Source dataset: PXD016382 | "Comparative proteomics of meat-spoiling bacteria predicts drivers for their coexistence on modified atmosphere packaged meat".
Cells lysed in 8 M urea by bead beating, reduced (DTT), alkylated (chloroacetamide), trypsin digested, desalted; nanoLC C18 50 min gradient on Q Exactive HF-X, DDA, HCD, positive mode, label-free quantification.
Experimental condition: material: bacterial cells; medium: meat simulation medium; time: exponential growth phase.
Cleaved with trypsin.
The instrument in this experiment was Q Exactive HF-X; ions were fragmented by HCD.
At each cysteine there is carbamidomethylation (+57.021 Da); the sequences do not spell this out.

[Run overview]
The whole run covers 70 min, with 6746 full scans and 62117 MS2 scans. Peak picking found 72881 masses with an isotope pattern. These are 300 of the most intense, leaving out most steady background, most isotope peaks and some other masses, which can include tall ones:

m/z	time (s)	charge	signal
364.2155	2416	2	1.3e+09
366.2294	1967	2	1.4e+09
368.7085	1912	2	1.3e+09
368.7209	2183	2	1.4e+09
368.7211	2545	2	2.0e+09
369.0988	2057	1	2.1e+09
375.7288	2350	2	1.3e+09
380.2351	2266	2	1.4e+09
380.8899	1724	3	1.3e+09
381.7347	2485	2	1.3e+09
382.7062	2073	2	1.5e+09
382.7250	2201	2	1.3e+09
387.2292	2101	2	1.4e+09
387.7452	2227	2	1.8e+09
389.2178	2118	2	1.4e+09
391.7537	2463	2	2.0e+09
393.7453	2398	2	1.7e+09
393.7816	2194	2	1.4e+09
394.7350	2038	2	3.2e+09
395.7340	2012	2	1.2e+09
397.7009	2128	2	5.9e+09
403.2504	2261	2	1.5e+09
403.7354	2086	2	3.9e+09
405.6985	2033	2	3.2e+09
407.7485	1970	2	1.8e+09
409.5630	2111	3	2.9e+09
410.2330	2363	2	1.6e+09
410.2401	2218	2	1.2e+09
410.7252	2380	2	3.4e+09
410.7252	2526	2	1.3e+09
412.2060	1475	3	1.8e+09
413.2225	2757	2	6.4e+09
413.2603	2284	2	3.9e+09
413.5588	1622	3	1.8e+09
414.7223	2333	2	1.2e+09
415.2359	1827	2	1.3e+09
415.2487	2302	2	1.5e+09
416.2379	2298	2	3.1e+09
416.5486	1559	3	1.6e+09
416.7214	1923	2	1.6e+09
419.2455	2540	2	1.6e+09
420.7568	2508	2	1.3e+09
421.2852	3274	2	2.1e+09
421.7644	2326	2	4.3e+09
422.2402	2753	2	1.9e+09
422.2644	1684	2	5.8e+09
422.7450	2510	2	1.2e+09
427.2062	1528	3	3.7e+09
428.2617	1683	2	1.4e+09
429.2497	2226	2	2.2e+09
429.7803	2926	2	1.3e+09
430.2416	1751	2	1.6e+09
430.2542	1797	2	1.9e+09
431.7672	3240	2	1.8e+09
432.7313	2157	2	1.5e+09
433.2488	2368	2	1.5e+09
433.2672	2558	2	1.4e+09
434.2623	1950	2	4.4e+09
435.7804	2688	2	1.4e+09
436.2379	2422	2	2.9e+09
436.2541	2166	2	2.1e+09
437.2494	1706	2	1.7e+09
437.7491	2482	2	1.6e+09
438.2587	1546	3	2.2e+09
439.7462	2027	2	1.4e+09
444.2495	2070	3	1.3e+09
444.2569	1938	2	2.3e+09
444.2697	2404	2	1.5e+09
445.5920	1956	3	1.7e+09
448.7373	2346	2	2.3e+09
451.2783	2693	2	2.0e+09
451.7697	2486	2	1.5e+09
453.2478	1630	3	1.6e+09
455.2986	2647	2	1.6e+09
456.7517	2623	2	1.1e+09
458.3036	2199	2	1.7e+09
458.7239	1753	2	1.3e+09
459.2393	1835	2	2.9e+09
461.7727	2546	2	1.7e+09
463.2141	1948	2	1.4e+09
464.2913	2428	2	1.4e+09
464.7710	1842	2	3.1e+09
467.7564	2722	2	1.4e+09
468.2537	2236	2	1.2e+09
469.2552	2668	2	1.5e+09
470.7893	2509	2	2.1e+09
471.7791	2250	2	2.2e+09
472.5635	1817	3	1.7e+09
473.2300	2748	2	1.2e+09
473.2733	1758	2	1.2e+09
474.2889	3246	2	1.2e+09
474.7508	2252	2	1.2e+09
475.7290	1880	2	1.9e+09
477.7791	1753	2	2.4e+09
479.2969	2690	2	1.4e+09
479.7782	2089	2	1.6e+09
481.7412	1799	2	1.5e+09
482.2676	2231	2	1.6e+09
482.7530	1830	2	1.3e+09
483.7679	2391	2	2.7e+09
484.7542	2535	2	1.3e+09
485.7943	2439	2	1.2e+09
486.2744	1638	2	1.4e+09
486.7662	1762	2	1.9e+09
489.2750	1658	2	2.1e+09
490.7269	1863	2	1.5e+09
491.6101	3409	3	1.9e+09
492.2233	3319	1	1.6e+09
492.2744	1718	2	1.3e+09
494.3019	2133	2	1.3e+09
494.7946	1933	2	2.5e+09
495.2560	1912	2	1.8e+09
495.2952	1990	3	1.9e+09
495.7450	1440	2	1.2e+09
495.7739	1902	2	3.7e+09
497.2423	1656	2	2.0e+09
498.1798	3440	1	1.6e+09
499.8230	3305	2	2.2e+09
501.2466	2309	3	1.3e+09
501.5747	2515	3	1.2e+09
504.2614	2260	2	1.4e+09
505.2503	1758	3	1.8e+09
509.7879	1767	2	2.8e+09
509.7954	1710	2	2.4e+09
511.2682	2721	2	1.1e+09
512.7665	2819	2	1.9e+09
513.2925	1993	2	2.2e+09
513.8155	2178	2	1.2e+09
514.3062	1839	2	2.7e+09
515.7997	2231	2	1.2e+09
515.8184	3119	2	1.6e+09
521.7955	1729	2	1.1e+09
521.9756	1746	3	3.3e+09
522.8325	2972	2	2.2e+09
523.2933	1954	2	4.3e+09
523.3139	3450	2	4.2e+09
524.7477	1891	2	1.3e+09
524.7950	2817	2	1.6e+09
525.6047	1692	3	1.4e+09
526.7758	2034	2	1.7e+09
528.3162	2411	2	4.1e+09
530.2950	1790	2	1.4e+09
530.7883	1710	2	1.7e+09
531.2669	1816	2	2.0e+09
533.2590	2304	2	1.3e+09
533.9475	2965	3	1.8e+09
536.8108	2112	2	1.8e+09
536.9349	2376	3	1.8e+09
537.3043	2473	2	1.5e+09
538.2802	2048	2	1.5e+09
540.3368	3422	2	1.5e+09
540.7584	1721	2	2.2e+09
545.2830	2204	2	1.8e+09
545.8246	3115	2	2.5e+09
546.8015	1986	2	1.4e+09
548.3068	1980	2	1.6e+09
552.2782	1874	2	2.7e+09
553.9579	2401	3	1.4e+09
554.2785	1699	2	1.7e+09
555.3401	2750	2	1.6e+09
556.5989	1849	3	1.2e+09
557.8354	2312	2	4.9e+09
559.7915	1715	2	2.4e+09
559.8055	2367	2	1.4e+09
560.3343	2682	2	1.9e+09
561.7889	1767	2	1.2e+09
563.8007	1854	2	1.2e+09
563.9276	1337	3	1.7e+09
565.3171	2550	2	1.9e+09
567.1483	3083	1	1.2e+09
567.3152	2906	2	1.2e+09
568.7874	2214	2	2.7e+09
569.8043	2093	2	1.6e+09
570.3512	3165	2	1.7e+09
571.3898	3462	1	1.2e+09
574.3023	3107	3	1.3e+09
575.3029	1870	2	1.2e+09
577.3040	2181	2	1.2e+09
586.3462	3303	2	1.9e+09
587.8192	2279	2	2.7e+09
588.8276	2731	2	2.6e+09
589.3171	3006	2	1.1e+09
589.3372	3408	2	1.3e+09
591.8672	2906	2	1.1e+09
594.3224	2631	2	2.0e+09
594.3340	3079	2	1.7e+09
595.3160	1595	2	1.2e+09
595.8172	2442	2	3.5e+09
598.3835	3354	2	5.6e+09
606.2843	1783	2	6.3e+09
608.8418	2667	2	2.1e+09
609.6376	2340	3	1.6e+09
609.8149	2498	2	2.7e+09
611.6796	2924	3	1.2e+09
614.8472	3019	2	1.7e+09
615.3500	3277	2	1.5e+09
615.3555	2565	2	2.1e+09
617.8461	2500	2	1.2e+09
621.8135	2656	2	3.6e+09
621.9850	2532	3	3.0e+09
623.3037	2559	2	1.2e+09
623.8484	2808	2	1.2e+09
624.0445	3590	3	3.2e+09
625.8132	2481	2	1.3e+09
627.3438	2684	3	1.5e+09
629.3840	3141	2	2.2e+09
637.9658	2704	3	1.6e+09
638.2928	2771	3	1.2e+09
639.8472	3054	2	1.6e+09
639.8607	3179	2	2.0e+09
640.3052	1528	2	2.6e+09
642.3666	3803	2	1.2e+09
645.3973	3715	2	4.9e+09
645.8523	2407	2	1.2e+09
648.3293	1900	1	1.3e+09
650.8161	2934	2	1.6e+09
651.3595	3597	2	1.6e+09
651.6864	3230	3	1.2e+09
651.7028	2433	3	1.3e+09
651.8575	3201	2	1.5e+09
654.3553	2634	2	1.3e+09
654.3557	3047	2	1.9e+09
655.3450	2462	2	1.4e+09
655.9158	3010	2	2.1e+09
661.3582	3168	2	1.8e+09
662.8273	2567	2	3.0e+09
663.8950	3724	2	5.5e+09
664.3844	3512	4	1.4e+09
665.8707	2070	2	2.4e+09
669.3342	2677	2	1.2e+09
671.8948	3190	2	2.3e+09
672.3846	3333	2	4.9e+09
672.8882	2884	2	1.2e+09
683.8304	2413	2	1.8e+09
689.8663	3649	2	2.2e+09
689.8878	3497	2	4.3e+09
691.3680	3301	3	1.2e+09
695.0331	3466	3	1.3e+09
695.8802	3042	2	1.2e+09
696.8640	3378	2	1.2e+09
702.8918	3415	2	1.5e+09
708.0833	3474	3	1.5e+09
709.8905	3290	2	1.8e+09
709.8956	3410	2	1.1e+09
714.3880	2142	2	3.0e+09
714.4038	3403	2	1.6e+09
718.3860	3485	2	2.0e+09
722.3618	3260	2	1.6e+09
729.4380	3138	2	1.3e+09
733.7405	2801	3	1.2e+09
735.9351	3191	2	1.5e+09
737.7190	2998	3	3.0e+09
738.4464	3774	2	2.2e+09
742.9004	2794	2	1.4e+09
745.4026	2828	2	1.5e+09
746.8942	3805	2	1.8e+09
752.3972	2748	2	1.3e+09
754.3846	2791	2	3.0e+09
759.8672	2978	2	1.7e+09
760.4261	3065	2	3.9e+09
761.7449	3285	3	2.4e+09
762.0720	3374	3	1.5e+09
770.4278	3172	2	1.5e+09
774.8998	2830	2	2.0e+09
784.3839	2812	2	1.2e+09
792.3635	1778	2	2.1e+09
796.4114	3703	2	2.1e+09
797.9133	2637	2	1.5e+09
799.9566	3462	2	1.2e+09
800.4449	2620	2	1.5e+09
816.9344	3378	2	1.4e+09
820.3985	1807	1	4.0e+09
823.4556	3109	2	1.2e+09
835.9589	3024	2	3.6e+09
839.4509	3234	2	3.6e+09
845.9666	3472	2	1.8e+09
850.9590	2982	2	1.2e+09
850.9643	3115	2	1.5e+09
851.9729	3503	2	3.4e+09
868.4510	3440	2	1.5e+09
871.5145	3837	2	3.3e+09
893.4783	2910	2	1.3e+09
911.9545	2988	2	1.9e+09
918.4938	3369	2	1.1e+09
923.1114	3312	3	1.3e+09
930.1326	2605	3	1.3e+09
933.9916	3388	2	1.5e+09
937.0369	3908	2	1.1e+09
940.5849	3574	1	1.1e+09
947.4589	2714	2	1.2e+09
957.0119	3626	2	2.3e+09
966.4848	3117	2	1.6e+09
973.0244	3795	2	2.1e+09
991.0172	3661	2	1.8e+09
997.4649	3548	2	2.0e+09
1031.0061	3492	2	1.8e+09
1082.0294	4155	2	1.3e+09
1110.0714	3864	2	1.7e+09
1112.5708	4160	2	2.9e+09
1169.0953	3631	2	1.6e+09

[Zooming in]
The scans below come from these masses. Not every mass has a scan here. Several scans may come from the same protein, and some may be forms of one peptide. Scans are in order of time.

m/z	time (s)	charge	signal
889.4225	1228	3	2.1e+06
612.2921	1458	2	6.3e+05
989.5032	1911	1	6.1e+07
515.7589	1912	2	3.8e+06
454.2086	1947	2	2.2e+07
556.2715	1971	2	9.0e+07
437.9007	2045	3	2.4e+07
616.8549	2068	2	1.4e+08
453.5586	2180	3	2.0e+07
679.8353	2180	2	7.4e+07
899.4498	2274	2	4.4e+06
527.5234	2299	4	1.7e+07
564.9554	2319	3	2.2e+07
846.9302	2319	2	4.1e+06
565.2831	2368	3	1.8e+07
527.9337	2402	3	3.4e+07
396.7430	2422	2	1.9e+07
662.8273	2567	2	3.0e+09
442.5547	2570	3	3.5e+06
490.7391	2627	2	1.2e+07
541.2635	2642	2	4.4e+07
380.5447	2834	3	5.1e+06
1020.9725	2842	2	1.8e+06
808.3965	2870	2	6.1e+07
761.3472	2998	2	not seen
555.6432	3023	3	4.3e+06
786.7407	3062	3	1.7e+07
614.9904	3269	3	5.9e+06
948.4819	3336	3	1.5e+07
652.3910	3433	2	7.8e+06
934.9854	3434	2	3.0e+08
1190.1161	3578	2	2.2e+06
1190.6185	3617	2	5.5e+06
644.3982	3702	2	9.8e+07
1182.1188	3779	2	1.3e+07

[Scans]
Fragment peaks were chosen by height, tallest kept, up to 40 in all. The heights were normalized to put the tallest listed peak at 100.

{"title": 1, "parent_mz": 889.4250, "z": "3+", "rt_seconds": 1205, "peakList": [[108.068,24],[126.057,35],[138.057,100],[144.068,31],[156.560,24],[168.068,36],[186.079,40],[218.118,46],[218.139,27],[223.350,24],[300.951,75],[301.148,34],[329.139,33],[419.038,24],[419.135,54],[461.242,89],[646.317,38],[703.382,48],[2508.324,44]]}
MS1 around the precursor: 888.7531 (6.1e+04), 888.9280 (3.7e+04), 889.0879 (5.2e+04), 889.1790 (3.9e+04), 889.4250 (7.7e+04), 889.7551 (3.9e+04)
Interpretation: unknown

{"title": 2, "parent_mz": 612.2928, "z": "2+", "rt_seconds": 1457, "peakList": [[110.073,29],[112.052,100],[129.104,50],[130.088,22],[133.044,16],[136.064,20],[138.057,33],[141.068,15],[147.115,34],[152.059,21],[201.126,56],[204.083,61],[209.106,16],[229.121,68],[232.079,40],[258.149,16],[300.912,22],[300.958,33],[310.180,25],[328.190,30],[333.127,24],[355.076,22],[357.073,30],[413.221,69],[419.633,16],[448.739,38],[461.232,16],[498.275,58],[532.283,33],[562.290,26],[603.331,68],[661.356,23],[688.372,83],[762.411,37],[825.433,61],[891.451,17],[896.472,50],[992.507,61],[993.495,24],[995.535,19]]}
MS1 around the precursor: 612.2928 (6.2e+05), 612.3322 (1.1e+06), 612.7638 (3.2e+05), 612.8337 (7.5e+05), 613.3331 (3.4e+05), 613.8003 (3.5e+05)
Interpretation: CATETVSEAQK
Certainty: 99%
Fragment annotation: 129.104 = y1-H2O | 130.088 = y1-NH3 | 133.044 = a1 | 147.115 = y1 | 204.083 = a2 | 232.079 = b2 | 258.149 = y2-NH3 | 333.127 = b3 | 532.283 = y10^2+ | 562.290 = y5 | 661.356 = y6 | 762.411 = y7 | 891.451 = y8 | 992.507 = y9

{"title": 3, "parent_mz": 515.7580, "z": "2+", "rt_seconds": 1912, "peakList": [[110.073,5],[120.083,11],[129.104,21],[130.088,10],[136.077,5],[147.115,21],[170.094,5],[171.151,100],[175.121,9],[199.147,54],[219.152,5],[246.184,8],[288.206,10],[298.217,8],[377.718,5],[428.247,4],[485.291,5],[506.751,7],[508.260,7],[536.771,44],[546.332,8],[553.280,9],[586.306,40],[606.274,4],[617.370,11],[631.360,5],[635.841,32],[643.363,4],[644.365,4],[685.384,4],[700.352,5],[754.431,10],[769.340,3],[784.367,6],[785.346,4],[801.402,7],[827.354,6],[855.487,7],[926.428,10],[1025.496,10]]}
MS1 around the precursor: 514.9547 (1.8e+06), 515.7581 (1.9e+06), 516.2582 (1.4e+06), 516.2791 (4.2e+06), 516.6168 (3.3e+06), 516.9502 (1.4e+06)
Interpretation: QTTFSYQR
Certainty: 90%
Fragment annotation: 120.083 = immonium F | 136.077 = immonium Y | 175.121 = y1 | 506.751 = precursor-H2O^2+ | 553.280 = y4 | 700.352 = y5 | 784.367 = y6-NH3 | 801.402 = y6

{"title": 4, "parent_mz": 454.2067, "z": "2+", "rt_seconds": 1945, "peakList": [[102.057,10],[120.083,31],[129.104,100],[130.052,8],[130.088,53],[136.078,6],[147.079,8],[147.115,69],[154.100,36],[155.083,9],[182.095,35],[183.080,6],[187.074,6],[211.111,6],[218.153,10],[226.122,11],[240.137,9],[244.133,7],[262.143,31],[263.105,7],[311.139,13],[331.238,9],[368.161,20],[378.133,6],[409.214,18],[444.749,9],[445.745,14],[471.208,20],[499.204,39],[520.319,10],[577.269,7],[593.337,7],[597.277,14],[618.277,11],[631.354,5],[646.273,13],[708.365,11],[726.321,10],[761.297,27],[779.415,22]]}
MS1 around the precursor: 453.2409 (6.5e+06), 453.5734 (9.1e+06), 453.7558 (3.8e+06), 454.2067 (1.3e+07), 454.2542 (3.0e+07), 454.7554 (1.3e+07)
Interpretation: QAE(-18.01)GMFDK
Certainty: 75%
Fragment annotation: 120.083 = immonium F | 129.104 = y1-H2O | 130.088 = y1-NH3 | 147.115 = y1 | 182.095 = b2-H2O | 183.080 = b2-NH3 | 244.133 = y2-H2O | 262.143 = y2 | 263.105 = internal-FD | 311.139 = b3 | 368.161 = b4 | 409.214 = y3 | 471.208 = a5 | 499.204 = b5 | 597.277 = y5 | 618.277 = a6 | 646.273 = b6 | 761.297 = b7

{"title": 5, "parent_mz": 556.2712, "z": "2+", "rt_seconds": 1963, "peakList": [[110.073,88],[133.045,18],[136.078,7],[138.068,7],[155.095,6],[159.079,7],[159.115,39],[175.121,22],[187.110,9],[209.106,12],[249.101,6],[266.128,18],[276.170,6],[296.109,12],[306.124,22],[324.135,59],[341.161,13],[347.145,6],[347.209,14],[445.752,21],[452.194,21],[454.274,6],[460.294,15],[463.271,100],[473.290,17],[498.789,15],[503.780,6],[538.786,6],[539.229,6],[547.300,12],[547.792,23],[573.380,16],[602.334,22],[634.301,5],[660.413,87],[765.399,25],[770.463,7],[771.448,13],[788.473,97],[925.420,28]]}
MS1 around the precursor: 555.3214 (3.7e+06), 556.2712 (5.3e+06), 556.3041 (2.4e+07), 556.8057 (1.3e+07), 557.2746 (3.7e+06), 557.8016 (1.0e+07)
Interpretation: SVCYEGQIR
Certainty: 99%
Fragment annotation: 133.045 = immonium C(cam) | 136.078 = immonium Y | 159.115 = a2 | 175.121 = y1 | 187.110 = b2 | 347.145 = b3 | 473.290 = y4 | 602.334 = y5 | 765.399 = y6
Further peaks fit a co-eluting peptide: DAHQSLLATR [z=2] - 276.170 = y2 | 324.135 = b3 | 347.209 = y3 | 452.194 = b4 | 460.294 = y4 | 539.229 = b5 | 573.380 = y5 | 660.413 = y6 | 788.473 = y7

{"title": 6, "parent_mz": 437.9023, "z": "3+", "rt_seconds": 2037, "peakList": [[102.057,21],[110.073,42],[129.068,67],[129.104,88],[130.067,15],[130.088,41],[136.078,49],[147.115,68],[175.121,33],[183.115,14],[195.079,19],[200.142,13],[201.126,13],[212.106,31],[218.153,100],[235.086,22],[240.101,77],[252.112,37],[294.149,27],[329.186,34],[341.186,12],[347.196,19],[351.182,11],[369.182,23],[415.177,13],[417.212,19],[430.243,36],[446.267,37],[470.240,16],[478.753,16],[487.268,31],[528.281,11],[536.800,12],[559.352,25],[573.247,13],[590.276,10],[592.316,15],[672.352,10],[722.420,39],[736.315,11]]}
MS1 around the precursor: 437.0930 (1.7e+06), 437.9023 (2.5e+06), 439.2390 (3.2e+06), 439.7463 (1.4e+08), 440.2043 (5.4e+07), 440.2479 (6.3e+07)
Interpretation: HNQEAATIAIDK isolated at M+1
Certainty: 65%
Other possibilities: YM(+15.99)TRQGVLEAK - 15%
Fragment annotation (first sequence): 110.073 = immonium H | 130.088 = y1-NH3 | 147.115 = y1 | 235.086 = b2-NH3 | 252.112 = b2 | 446.267 = y4 | 559.352 = y5

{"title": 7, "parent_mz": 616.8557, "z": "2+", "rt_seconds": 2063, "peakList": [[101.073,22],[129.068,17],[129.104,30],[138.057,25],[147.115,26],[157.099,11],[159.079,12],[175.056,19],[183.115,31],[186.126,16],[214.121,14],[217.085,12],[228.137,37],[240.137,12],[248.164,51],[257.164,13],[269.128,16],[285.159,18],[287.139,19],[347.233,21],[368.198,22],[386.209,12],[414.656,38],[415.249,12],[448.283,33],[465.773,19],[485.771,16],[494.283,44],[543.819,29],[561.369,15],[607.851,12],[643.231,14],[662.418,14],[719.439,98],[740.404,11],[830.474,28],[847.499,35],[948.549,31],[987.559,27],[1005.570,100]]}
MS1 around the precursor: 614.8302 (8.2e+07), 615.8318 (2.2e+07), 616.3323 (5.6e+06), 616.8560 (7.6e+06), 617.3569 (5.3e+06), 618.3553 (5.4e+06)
Interpretation: GAVGTQGTLTVTK
Certainty: 99%
Fragment annotation: 101.073 = a2 | 129.068 = b2 | 129.104 = y1-H2O | 147.115 = y1 | 157.099 = internal-VG | 159.079 = internal-GT | 228.137 = b3 | 248.164 = y2 | 257.164 = a4 | 269.128 = internal-GTQ-H2O | 285.159 = b4 | 287.139 = internal-GTQ | 347.233 = y3 | 368.198 = b5-H2O | 386.209 = b5 | 415.249 = y8-H2O^2+ | 448.283 = y4 | 465.773 = y9-H2O^2+ | 494.283 = y10-H2O^2+ | 543.819 = y11-H2O^2+ | 561.369 = y5 | 607.851 = precursor-H2O^2+ | 662.418 = y6 | 719.439 = y7 | 830.474 = y8-NH3 | 847.499 = y8 | 948.549 = y9 | 987.559 = y10-H2O | 1005.570 = y10

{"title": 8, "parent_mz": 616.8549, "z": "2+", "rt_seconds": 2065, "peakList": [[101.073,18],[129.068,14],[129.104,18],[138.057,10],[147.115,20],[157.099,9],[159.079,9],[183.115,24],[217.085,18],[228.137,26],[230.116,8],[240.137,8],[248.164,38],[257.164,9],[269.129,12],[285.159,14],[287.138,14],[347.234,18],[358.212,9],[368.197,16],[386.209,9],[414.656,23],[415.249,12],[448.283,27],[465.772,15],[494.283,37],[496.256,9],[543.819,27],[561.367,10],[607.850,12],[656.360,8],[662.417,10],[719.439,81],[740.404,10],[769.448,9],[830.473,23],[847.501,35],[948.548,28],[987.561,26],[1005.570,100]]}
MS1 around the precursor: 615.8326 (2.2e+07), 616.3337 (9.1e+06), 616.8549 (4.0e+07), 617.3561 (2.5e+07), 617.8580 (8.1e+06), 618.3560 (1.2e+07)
Same precursor as scan 7 and at about the same time. The peaks in common include that scan's y3, y4, y5, y6, y7, y8, y9 and y10.
Interpretation: GAVGTQGTLTVTK
Certainty: 99%
Fragment annotation: 101.073 = a2 | 129.068 = b2 | 129.104 = y1-H2O | 147.115 = y1 | 157.099 = internal-VG | 159.079 = internal-GT | 228.137 = b3 | 230.116 = internal-TQ | 248.164 = y2 | 257.164 = a4 | 269.129 = internal-GTQ-H2O | 285.159 = b4 | 287.138 = internal-GTQ | 347.234 = y3 | 358.212 = a5 | 368.197 = b5-H2O | 386.209 = b5 | 415.249 = y8-H2O^2+ | 448.283 = y4 | 465.772 = y9-H2O^2+ | 494.283 = y10-H2O^2+ | 496.256 = b6-H2O | 543.819 = y11-H2O^2+ | 561.367 = y5 | 607.850 = precursor-H2O^2+ | 662.417 = y6 | 719.439 = y7 | 830.473 = y8-NH3 | 847.501 = y8 | 948.548 = y9 | 987.561 = y10-H2O | 1005.570 = y10

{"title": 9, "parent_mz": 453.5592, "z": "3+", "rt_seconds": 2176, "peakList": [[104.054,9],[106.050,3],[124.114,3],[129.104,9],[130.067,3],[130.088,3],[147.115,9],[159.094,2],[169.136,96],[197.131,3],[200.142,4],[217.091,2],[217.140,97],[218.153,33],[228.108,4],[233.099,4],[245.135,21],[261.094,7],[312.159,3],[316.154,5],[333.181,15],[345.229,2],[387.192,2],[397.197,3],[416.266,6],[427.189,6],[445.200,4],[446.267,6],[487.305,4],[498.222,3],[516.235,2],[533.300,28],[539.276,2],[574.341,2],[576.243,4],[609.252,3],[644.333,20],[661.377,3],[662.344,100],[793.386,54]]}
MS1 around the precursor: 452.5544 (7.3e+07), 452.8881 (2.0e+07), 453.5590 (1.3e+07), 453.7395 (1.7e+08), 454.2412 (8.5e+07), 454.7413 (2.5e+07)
Interpretation: HDTWSASSAALGR
Certainty: 90%
Fragment annotation: 159.094 = immonium W | 345.229 = y3 | 416.266 = y4 | 487.305 = y5 | 574.341 = y6 | 609.252 = b5-H2O | 644.333 = y7-NH3

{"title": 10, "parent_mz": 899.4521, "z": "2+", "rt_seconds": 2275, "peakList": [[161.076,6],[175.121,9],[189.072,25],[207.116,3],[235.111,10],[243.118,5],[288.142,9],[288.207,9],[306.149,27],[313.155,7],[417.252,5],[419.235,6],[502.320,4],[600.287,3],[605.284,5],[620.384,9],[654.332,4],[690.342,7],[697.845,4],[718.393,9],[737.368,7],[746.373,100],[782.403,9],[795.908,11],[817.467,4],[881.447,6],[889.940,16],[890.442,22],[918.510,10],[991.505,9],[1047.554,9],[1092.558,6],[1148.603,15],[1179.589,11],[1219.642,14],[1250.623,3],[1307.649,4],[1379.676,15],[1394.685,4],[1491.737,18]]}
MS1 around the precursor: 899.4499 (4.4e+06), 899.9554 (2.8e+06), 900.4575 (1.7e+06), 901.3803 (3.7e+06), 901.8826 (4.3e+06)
Interpretation: AYALCATETVSEAQKR
Certainty: 99%
Fragment annotation: 175.121 = y1 | 207.116 = a2 | 235.111 = b2 | 306.149 = b3 | 419.235 = b4 | 502.320 = y4 | 690.342 = y12^2+ | 718.393 = y6 | 782.403 = y14^2+ | 817.467 = y7 | 890.442 = precursor-H2O^2+ | 918.510 = y8 | 1047.554 = y9 | 1148.603 = y10 | 1219.642 = y11 | 1379.676 = y12

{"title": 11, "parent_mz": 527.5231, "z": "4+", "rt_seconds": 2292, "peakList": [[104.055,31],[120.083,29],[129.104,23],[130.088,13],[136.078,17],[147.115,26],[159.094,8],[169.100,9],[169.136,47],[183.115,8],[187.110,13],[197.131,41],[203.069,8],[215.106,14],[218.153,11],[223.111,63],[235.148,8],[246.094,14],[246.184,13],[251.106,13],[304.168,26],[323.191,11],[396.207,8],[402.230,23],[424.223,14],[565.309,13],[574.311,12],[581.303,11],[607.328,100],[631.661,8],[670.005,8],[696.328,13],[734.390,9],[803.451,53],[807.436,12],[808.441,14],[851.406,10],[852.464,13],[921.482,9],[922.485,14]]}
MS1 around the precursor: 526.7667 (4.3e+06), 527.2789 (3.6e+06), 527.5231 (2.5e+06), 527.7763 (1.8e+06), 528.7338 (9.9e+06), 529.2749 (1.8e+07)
Interpretation: VDGDGPVGHIVVDSN(+0.98)GRGEVK
Certainty: 85%
Fragment annotation: 129.104 = y1-H2O | 130.088 = y1-NH3 | 147.115 = y1 | 187.110 = a2 | 215.106 = b2 | 246.184 = y2 | 323.191 = y6^2+ | 424.223 = y8^2+ | 574.311 = y17^3+ | 631.661 = y19^3+ | 670.005 = y20^3+ | 734.390 = y14^2+

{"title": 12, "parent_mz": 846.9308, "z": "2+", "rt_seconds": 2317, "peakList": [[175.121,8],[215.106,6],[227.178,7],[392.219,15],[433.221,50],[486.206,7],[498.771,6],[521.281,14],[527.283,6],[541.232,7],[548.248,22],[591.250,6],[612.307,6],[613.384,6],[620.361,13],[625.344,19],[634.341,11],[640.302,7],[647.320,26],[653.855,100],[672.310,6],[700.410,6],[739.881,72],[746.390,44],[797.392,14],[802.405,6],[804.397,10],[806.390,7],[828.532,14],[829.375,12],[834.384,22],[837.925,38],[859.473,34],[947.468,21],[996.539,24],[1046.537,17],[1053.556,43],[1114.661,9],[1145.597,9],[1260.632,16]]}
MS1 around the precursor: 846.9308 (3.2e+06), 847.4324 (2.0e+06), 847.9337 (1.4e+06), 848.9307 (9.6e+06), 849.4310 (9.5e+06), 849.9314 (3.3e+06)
Interpretation: VDGDGPVGHIVVDSNGR
Certainty: 99%
Fragment annotation: 175.121 = y1 | 215.106 = b2 | 433.221 = y4 | 498.771 = y9^2+ | 527.283 = y10^2+ | 541.232 = b6 | 548.248 = y5 | 612.307 = a7 | 625.344 = y12^2+ | 640.302 = b7 | 647.320 = y6 | 653.855 = y13^2+ | 739.881 = y15^2+ | 746.390 = y7 | 797.392 = y16^2+ | 806.390 = a9 | 834.384 = b9 | 837.925 = precursor-H2O^2+ | 859.473 = y8 | 947.468 = b10 | 996.539 = y9 | 1046.537 = b11 | 1053.556 = y10 | 1260.632 = b13

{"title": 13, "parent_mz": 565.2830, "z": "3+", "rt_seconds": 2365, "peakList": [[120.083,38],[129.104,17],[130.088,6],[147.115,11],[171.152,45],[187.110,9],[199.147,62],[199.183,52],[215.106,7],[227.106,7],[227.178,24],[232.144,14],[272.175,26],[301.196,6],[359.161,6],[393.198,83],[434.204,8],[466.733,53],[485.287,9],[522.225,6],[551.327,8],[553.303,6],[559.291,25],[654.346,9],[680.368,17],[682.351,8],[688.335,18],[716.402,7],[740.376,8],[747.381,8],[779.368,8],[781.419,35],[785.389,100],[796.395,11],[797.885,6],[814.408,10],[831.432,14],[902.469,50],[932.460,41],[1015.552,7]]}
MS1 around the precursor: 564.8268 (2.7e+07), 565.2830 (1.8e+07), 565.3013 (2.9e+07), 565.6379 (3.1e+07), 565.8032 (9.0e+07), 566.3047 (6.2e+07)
Relative to scan 12, the neutral mass is about 0.98 Da heavier. Shared peaks include that scan's b2. Shifted by that mass, divided by the ion's charge: that scan's y4 to 434.204, y7 to 747.381, y13^2+ to 654.346, y15^2+ to 740.376, y16^2+ to 797.885.
Interpretation: VDGDGPVGHIVVDSN(+0.98)GR
Certainty: 60%
Fragment annotation: 187.110 = a2 | 215.106 = b2 | 232.144 = y2 | 434.204 = y4 | 654.346 = y13^2+ | 740.376 = y15^2+ | 747.381 = y7 | 797.885 = y16^2+

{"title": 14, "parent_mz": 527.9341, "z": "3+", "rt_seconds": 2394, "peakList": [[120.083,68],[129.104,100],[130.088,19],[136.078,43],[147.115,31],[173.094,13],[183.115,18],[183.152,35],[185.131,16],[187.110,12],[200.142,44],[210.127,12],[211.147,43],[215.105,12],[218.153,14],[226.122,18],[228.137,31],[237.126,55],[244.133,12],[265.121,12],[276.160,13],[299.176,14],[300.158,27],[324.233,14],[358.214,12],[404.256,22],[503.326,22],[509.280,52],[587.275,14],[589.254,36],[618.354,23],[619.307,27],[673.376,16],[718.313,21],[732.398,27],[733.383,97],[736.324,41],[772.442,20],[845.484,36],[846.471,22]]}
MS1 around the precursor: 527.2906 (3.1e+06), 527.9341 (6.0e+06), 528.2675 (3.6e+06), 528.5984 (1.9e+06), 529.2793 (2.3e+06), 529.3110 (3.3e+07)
Interpretation: DKTEDFIDDVKEK
Certainty: 99%
Fragment annotation: 120.083 = immonium F | 129.104 = y1-H2O | 130.088 = y1-NH3 | 147.115 = y1 | 173.094 = b3^2+ | 187.110 = internal-DV-CO | 215.105 = internal-DV | 226.122 = b2-H2O | 244.133 = b2 | 276.160 = y2 | 404.256 = y3 | 503.326 = y4 | 589.254 = b5 | 618.354 = y5 | 619.307 = y10^2+ | 718.313 = b6-H2O | 733.383 = y6 | 736.324 = b6 | 846.471 = y7

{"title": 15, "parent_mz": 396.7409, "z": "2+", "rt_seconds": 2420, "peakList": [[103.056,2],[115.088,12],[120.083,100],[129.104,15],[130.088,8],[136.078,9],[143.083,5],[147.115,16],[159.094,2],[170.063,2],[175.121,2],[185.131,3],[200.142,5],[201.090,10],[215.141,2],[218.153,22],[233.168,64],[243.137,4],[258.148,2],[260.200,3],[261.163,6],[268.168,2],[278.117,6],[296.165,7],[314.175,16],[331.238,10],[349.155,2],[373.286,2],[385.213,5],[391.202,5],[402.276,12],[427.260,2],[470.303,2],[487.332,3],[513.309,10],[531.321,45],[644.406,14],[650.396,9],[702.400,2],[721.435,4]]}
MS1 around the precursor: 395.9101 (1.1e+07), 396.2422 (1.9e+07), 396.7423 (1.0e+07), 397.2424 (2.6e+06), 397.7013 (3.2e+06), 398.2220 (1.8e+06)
Interpretation: AAYNLLK
Certainty: 98%
Fragment annotation: 115.088 = a2 | 129.104 = y1-H2O | 130.088 = y1-NH3 | 136.078 = immonium Y | 143.083 = b2 | 147.115 = y1 | 260.200 = y2 | 373.286 = y3 | 470.303 = y4-NH3 | 487.332 = y4 | 650.396 = y5 | 721.435 = y6
Further peaks fit a co-eluting peptide: FIEALAK [z=2] - 218.153 = y2 | 261.163 = b2 | 331.238 = y3 | 402.276 = y4 | 531.321 = y5 | 644.406 = y6

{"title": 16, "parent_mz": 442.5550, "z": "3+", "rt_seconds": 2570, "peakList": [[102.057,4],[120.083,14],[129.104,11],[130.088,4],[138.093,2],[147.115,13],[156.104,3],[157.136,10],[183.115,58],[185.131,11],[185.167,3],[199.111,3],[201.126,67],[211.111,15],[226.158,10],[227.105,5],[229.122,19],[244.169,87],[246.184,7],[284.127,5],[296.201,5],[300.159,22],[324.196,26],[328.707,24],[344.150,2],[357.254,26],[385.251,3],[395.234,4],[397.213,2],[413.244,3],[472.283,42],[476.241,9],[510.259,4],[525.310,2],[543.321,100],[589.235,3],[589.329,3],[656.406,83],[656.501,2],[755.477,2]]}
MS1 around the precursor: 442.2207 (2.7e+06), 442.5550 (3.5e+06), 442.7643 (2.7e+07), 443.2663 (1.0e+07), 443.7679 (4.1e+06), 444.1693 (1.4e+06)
Interpretation: DKTEDFIDDVK isolated at M+1
Certainty: 90%
Fragment annotation: 102.057 = immonium E | 120.083 = immonium F | 129.104 = y1-H2O | 130.088 = y1-NH3 | 147.115 = y1 | 227.105 = b2-NH3 | 246.184 = y2 | 476.241 = y4 | 589.329 = y5

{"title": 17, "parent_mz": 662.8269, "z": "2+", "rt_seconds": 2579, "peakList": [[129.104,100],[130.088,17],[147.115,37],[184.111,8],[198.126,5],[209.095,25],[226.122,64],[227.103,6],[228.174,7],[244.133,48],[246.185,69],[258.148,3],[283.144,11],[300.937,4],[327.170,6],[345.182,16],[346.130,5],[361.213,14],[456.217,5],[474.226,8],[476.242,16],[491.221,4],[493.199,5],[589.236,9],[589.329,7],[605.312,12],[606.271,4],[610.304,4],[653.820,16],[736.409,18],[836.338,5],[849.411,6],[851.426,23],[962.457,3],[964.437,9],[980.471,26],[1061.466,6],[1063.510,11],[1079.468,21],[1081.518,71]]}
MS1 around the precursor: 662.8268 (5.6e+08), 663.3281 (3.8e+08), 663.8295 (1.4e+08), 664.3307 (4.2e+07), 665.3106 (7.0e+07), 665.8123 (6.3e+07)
Compared with scan 14, this peptide measures about 257.14 Da lighter. Recurring here: that scan's b2 and y1. Moved by the same mass: that scan's y4 to 246.185 (y2 here), y5 to 361.213 (y3 here), y6 to 476.242 (y4 here), y7 to 589.329 (y5 here).
Interpretation: DKTEDFIDDVK
Certainty: 99%
Fragment annotation: 129.104 = y1-H2O | 130.088 = y1-NH3 | 147.115 = y1 | 226.122 = b2-H2O | 227.103 = b2-NH3 | 228.174 = y2-H2O | 244.133 = b2 | 246.185 = y2 | 327.170 = b3-H2O | 345.182 = b3 | 346.130 = internal-TED | 361.213 = y3 | 456.217 = b4-H2O | 474.226 = b4 | 476.242 = y4 | 491.221 = internal-DFID | 493.199 = internal-TEDF | 589.329 = y5 | 605.312 = y10^2+ | 653.820 = precursor-H2O^2+ | 849.411 = b7 | 851.426 = y7 | 962.457 = y8-H2O | 964.437 = b8 | 980.471 = y8 | 1061.466 = b9-H2O | 1063.510 = y9-H2O | 1079.468 = b9 | 1081.518 = y9

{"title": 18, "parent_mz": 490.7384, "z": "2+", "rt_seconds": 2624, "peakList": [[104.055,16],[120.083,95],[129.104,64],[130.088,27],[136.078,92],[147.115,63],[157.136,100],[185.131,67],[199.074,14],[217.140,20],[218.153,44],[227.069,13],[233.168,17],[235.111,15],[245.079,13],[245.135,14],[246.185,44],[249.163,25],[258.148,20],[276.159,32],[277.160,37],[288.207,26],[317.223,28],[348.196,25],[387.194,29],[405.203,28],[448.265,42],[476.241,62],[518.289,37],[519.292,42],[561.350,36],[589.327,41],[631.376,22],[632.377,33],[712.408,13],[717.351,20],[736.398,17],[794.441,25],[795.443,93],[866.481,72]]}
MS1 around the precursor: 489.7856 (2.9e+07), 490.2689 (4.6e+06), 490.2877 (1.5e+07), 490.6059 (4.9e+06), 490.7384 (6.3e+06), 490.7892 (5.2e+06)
Against scan 17, the neutral mass is about 344.18 Da lighter. Shared peaks include that scan's y1, y2, y4 and y5.
Interpretation: EDFIDDVK
Certainty: 99%
Fragment annotation: 120.083 = immonium F | 129.104 = y1-H2O | 130.088 = y1-NH3 | 147.115 = y1 | 227.069 = b2-H2O | 245.079 = b2 | 246.185 = y2 | 476.241 = y4 | 589.327 = y5 | 736.398 = y6

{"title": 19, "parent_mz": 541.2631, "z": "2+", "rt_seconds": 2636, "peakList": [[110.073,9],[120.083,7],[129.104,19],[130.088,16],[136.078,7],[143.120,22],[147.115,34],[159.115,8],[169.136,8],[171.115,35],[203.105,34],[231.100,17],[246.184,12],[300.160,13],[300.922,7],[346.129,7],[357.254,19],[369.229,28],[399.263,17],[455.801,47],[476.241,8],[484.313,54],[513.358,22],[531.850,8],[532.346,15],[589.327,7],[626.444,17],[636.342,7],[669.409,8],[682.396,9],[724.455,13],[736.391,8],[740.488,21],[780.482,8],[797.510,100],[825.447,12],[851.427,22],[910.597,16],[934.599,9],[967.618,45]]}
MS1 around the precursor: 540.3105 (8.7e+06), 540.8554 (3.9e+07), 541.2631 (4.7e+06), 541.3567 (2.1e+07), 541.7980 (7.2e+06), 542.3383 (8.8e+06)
Compared with scan 18, this peptide measures about 101.05 Da heavier. Recurring here: scan 18's y1, y2, y4, y5 and y6. Moved by the same mass: scan 18's b2 to 346.129 (b3 here).
Interpretation: TEDFIDDVK
Certainty: 99%
Fragment annotation: 120.083 = immonium F | 129.104 = y1-H2O | 130.088 = y1-NH3 | 147.115 = y1 | 203.105 = a2 | 231.100 = b2 | 246.184 = y2 | 346.129 = b3 | 476.241 = y4 | 589.327 = y5 | 736.391 = y6 | 851.427 = y7
Further peaks fit a co-eluting peptide: LGLGNIRPLK [z=2] - 171.115 = b2 | 357.254 = y3 | 513.358 = y4 | 626.444 = y5 | 724.455 = b7 | 740.488 = y6 | 797.510 = y7 | 910.597 = y8 | 934.599 = b9 | 967.618 = y9

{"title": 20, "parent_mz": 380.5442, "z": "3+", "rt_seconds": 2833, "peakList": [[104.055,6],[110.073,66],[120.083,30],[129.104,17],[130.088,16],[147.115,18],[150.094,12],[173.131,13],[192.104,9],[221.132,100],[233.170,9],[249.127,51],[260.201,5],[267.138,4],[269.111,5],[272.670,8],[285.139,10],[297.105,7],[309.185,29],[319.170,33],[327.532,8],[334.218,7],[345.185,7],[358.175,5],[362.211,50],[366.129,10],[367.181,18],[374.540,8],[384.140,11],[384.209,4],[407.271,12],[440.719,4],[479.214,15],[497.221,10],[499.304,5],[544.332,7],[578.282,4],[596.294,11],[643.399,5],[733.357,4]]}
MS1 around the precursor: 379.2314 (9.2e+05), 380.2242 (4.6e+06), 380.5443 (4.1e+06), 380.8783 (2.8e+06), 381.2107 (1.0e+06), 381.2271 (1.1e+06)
Interpretation: not identified

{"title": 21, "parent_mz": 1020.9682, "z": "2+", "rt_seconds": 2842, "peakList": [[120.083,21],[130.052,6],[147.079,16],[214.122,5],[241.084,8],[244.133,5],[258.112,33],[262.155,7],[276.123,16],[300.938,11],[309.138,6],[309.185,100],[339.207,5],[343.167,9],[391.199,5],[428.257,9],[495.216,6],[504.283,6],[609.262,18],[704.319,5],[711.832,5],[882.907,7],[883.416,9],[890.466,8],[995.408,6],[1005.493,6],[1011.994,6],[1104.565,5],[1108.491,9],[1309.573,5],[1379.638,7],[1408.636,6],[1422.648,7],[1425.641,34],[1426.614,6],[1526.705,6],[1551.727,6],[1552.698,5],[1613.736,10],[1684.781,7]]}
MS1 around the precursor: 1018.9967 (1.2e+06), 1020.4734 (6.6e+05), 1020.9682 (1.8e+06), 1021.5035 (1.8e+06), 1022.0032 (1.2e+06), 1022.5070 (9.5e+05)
Interpretation: GNHWNPSSDISNIENVEQ isolated at M+1
Certainty: 85%
Fragment annotation: 130.052 = y1-NH3 | 147.079 = y1 | 258.112 = y2-H2O | 276.123 = y2 | 309.138 = b3 | 343.167 = internal-ENV | 428.257 = internal-ISNI | 495.216 = b4 | 609.262 = b5 | 711.832 = b13^2+ | 882.907 = b16^2+ | 883.416 = b16^2+ iso1 | 995.408 = b9 | 1108.491 = b10 | 1309.573 = b12 | 1422.648 = b13

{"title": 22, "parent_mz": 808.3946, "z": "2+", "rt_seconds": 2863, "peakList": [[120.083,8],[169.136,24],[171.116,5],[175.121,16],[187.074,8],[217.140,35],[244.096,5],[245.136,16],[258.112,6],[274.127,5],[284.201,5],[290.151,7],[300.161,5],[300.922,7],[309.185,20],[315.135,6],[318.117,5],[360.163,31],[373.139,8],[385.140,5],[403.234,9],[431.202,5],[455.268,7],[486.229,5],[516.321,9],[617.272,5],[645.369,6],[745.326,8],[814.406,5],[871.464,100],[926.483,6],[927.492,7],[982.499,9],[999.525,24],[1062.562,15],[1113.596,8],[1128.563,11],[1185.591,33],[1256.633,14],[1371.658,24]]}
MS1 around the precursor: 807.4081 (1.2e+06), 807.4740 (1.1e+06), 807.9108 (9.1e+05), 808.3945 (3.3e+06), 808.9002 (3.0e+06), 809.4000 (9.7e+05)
Interpretation: LMDAGEQPEEILDR
Certainty: 99%
Fragment annotation: 175.121 = y1 | 187.074 = internal-DA | 217.140 = a2 | 244.096 = internal-DAG | 245.136 = b2 | 258.112 = internal-EQ | 290.151 = y2 | 315.135 = internal-GEQ | 318.117 = internal-MDA | 360.163 = b3 | 373.139 = internal-DAGE | 403.234 = y3 | 431.202 = b4 | 516.321 = y4 | 617.272 = b6 | 645.369 = y5 | 745.326 = b7 | 871.464 = y7 | 982.499 = y8-NH3 | 999.525 = y8 | 1128.563 = y9 | 1185.591 = y10 | 1256.633 = y11 | 1371.658 = y12

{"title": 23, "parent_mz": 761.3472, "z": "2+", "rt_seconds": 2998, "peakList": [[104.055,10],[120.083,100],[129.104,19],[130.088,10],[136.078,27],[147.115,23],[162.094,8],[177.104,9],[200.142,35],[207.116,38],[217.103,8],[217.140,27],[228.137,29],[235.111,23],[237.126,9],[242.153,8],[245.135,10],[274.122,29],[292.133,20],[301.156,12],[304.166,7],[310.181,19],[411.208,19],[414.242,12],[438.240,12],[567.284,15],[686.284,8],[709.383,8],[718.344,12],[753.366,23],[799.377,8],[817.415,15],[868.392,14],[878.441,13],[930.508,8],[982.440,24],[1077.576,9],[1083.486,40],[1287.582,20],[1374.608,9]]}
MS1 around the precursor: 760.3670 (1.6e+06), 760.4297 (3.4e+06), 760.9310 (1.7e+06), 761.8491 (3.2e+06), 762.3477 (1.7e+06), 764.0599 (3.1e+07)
Interpretation: MLESN(+0.98)FLSECYK
Certainty: 65%
Other possibilities: MLESNFLSECYK isolated at M+1 - 15%
Fragment annotation (first sequence): 104.055 = immonium M | 120.083 = immonium F | 129.104 = y1-H2O | 130.088 = y1-NH3 | 136.078 = immonium Y | 147.115 = y1 | 217.140 = a2 | 245.135 = b2 | 310.181 = y2 | 799.377 = y6

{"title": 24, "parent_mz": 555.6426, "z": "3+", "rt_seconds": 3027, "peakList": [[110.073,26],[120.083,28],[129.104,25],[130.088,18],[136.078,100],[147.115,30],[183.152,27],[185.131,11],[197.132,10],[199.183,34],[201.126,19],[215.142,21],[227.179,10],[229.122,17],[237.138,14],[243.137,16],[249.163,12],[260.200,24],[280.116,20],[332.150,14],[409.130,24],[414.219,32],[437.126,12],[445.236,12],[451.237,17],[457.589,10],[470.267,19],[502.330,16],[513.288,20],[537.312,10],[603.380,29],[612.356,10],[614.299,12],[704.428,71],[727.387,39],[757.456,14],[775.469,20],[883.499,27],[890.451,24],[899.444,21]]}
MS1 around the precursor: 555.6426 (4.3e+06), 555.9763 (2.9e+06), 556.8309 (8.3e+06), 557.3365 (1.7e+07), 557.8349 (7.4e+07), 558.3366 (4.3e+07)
Interpretation: LYHVVDYATTEILK
Certainty: 99%
Fragment annotation: 110.073 = immonium H | 129.104 = y1-H2O | 130.088 = y1-NH3 | 136.078 = immonium Y | 147.115 = y1 | 199.183 = internal-IL-CO | 215.142 = internal-EI-CO | 227.179 = internal-IL | 237.138 = internal-HV | 243.137 = internal-EI | 249.163 = a2 | 260.200 = y2 | 332.150 = internal-TTE | 414.219 = b3 | 445.236 = internal-TTEI | 451.237 = internal-HVVD | 502.330 = y4 | 513.288 = b4 | 603.380 = y5 | 612.356 = b5 | 704.428 = y6 | 727.387 = b6 | 757.456 = y7-H2O | 775.469 = y7 | 890.451 = b7

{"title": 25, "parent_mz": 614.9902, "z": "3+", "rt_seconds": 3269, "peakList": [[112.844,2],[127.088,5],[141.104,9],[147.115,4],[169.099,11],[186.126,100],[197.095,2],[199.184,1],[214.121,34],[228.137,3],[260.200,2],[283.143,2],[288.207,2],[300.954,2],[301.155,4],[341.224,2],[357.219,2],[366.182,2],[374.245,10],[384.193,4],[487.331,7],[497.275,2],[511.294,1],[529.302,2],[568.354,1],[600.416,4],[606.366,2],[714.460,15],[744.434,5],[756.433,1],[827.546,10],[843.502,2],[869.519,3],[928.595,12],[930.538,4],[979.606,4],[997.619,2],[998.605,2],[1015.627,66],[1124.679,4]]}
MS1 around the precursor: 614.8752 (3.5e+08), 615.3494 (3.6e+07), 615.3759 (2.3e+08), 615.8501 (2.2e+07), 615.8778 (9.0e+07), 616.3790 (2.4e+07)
Interpretation: no peptide assigned

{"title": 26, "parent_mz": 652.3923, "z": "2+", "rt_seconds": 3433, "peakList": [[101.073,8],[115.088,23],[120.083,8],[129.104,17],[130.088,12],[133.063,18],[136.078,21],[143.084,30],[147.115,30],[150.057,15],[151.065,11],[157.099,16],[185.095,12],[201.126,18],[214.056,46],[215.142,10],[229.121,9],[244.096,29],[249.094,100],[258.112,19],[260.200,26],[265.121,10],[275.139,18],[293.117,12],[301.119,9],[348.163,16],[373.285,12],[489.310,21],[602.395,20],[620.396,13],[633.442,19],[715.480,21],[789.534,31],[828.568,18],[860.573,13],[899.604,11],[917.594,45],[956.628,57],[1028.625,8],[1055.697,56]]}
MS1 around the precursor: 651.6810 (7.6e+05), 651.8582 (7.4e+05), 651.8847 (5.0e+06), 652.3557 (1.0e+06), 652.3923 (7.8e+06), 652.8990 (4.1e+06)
Interpretation: TM(+15.99)VGALLLGATLK
Certainty: 90%
Fragment annotation: 129.104 = y1-H2O | 130.088 = y1-NH3 | 147.115 = y1 | 157.099 = internal-VG | 185.095 = b2-CH4SO | 215.142 = internal-TL | 249.094 = b2 | 260.200 = y2 | 348.163 = b3 | 489.310 = y5 | 602.395 = y6 | 620.396 = precursor-CH4SO^2+ | 715.480 = y7 | 828.568 = y8 | 899.604 = y9 | 956.628 = y10 | 1055.697 = y11

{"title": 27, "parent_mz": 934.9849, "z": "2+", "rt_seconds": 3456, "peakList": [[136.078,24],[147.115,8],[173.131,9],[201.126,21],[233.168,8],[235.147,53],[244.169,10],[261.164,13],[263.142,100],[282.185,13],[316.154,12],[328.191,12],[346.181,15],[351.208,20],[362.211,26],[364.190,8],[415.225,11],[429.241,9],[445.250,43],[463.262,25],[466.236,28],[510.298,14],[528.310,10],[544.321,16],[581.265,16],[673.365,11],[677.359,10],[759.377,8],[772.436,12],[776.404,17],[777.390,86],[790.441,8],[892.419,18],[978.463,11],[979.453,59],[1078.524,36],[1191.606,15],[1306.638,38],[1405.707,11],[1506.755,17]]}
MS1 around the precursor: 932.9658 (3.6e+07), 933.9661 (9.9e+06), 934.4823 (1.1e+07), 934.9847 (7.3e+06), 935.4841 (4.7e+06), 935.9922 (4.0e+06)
Interpretation: not identified

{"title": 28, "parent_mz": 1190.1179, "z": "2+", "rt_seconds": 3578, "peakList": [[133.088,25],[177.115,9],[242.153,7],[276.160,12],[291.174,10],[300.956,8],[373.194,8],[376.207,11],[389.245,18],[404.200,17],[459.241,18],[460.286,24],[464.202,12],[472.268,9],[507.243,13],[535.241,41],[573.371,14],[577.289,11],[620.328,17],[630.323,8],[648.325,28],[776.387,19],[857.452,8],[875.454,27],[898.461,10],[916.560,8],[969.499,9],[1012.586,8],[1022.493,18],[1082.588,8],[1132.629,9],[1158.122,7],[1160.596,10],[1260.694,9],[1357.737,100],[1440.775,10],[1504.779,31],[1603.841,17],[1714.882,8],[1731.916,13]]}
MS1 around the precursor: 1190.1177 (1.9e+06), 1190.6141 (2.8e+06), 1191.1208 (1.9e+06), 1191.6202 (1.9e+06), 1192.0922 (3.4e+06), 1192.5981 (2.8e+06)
Interpretation: AAGGFMIQVM(+15.99)PGATDETLLAIEK
Certainty: 99%
Fragment annotation: 242.153 = internal-IQ | 276.160 = y2 | 373.194 = internal-MIQ | 376.207 = a5 | 389.245 = y3 | 404.200 = b5 | 460.286 = y4 | 472.268 = internal-MIQV | 507.243 = a6 | 535.241 = b6 | 573.371 = y5 | 620.328 = a7 | 630.323 = b7-H2O | 648.325 = b7 | 776.387 = b8 | 857.452 = y16-H2O^2+ | 875.454 = b9 | 916.560 = y8 | 1022.493 = b10 | 1132.629 = y10 | 1158.122 = precursor-CH4SO^2+ | 1260.694 = y12 | 1357.737 = y13 | 1440.775 = y14-CH4SO | 1504.779 = y14 | 1603.841 = y15 | 1714.882 = y16-NH3 | 1731.916 = y16

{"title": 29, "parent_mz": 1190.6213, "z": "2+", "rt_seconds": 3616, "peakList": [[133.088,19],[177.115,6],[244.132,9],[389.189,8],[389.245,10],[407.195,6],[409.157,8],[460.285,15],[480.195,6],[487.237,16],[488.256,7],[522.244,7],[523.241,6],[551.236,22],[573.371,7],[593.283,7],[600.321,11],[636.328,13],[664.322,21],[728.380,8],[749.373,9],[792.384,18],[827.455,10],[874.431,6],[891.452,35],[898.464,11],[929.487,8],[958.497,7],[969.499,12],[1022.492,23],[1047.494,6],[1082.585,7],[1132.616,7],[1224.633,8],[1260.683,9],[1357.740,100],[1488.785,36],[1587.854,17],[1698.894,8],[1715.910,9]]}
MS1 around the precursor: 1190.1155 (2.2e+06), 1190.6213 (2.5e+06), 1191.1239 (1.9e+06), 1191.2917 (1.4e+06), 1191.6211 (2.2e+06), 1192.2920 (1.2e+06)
Interpretation: AAGGFM(+15.99)IQVMPGATDETLLAIEK isolated at M+1
Certainty: 90%
Fragment annotation: 389.189 = internal-M(+15.99)IQ | 389.245 = y3 | 409.157 = internal-GGFM(+15.99) | 460.285 = y4 | 487.237 = b6-CH4SO | 523.241 = a6 | 551.236 = b6 | 573.371 = y5 | 600.321 = b7-CH4SO | 636.328 = a7 | 664.322 = b7 | 728.380 = b8-CH4SO | 792.384 = b8 | 827.455 = b9-CH4SO | 874.431 = b9-NH3 | 891.452 = b9 | 958.497 = b10-CH4SO | 1022.492 = b10 | 1132.616 = y10 | 1260.683 = y12 | 1357.740 = y13 | 1488.785 = y14 | 1587.854 = y15 | 1698.894 = y16-NH3 | 1715.910 = y16

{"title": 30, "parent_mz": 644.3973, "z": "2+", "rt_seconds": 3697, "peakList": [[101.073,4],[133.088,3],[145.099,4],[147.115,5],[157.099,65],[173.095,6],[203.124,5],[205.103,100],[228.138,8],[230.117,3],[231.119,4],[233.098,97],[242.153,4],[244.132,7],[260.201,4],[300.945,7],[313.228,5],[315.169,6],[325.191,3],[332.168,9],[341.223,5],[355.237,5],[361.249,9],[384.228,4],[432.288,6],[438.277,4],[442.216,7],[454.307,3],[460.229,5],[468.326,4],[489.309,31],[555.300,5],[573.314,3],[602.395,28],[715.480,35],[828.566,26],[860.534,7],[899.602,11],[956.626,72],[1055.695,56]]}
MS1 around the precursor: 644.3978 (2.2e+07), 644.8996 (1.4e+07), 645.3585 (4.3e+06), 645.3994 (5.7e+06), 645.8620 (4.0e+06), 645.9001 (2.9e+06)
Compared with scan 26, this peptide measures about 15.99 Da lighter. The peaks in common include scan 26's y2, y5, y6, y7, y8, y9, y10 and y11. Moved by the same mass: scan 26's b2 to 233.098, b3 to 332.168.
Interpretation: TMVGALLLGATLK
Certainty: 99%
Fragment annotation: 145.099 = internal-AT-CO | 147.115 = y1 | 157.099 = internal-VG | 173.095 = internal-AT | 203.124 = internal-MV-CO | 205.103 = a2 | 228.138 = internal-VGA | 230.117 = internal-GAT | 231.119 = internal-MV | 233.098 = b2 | 242.153 = internal-GAL | 260.201 = y2 | 332.168 = b3 | 341.223 = internal-VGAL | 355.237 = internal-GALL | 361.249 = y3 | 432.288 = y4 | 442.216 = b5-H2O | 460.229 = b5 | 489.309 = y5 | 555.300 = b6-H2O | 573.314 = b6 | 602.395 = y6 | 715.480 = y7 | 828.566 = y8 | 899.602 = y9 | 956.626 = y10 | 1055.695 = y11

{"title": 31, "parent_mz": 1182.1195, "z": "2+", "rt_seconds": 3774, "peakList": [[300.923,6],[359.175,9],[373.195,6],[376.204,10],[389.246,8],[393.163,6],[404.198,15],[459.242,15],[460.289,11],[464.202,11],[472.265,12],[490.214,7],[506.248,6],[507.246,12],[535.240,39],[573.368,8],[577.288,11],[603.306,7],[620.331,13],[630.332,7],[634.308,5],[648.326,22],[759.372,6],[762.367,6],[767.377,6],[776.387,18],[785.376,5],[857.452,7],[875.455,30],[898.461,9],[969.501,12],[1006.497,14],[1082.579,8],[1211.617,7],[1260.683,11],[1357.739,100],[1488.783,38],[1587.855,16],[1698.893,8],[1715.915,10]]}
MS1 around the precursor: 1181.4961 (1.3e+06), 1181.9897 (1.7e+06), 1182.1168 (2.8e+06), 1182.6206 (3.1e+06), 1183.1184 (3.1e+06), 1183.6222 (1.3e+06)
Compared with scan 28, the neutral mass is about 16.00 Da lighter. Shared peaks include that scan's b6, b7, b8, b9, y3, y5, y12 and y13. Shifted by that mass: scan 28's b10 to 1006.497, y14 to 1488.783, y15 to 1587.855, y16 to 1715.915.
Interpretation: AAGGFMIQVMPGATDETLLAIEK
Certainty: 90%
Fragment annotation: 373.195 = internal-MIQ | 376.204 = a5 | 389.246 = y3 | 393.163 = internal-GGFM | 404.198 = b5 | 472.265 = internal-MIQV | 507.246 = a6 | 535.240 = b6 | 573.368 = y5 | 620.331 = a7 | 648.326 = b7 | 776.387 = b8 | 857.452 = b9-H2O | 875.455 = b9 | 1006.497 = b10 | 1082.579 = y20^2+ | 1260.683 = y12 | 1357.739 = y13 | 1488.783 = y14 | 1587.855 = y15 | 1698.893 = y16-NH3 | 1715.915 = y16

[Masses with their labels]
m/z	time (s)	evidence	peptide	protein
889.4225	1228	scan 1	not assigned	-
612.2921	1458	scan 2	CATETVSEAQK	hslO
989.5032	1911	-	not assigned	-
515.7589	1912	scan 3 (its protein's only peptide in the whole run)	QTTFSYQR	tilS (rests on one peptide)
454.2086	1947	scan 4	QAE(-18.01)GMFDK (uncertain)	CsbD family protein (A0A2R8A3H7), if the peptide is right
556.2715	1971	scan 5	SVCYEGQIR	hslO
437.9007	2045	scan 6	HNQEAATIAIDK isolated at M+1 (uncertain)	-
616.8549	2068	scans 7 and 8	GAVGTQGTLTVTK	hslO
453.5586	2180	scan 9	HDTWSASSAALGR	hslO
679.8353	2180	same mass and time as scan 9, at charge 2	HDTWSASSAALGR	hslO
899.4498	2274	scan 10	AYALCATETVSEAQKR	hslO
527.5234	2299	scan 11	VDGDGPVGHIVVDSN(+0.98)GRGEVK	hslO
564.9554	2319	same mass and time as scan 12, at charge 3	VDGDGPVGHIVVDSNGR	hslO
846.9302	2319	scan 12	VDGDGPVGHIVVDSNGR	hslO
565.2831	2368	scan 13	VDGDGPVGHIVVDSN(+0.98)GR (uncertain)	hslO, if the peptide is right
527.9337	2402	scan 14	DKTEDFIDDVKEK	CsbD family protein (A0A2R8A3H7)
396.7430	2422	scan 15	AAYNLLK	Aromatic acid exporter family protein (A0AAW8RBI2)
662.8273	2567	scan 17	DKTEDFIDDVK	CsbD family protein (A0A2R8A3H7)
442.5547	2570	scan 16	DKTEDFIDDVK isolated at M+1	CsbD family protein (A0A2R8A3H7)
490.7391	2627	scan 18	EDFIDDVK	CsbD family protein (A0A2R8A3H7)
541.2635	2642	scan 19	TEDFIDDVK	CsbD family protein (A0A2R8A3H7)
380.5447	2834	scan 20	not assigned	-
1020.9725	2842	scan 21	GNHWNPSSDISNIENVEQ isolated at M+1	Aromatic acid exporter family protein (A0AAW8RBI2)
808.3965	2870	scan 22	LMDAGEQPEEILDR	hslO
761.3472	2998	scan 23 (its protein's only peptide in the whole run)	MLESN(+0.98)FLSECYK (uncertain)	tilS, if the peptide is right (rests on one peptide)
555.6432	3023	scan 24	LYHVVDYATTEILK	Aromatic acid exporter family protein (A0AAW8RBI2)
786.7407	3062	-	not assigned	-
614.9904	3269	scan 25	not assigned	-
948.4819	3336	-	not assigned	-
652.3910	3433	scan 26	TM(+15.99)VGALLLGATLK	hslO
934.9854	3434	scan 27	not assigned	-
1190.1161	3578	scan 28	AAGGFMIQVM(+15.99)PGATDETLLAIEK	hslO
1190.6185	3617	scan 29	AAGGFM(+15.99)IQVMPGATDETLLAIEK isolated at M+1	hslO
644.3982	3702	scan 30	TMVGALLLGATLK	hslO
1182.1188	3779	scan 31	AAGGFMIQVMPGATDETLLAIEK	hslO

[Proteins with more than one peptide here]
- Scans 2, 5, 7, 8, 9, 10, 11, 12, 22, 26, 28, 29, 30 and 31: 10 peptides of 33 kDa chaperonin (hslO, A0A5F0MN35). These scans cover residues 8-58, 67-87, 109-121, 172-194 and 205-218 of its 294 residues. Scan 13 may belong here too.
- Scans 14, 16, 17, 18 and 19: 4 peptides of CsbD family protein (CKN69_06385, A0A2R8A3H7). These scans cover residues 50-62 of its 63 residues. Scan 4 may belong here too.
- Scans 15, 21 and 24: 3 peptides of Aromatic acid exporter family protein (MX635_04005, A0AAW8RBI2). These scans cover residues 151-164, 230-236 and 346-363 of its 363 residues.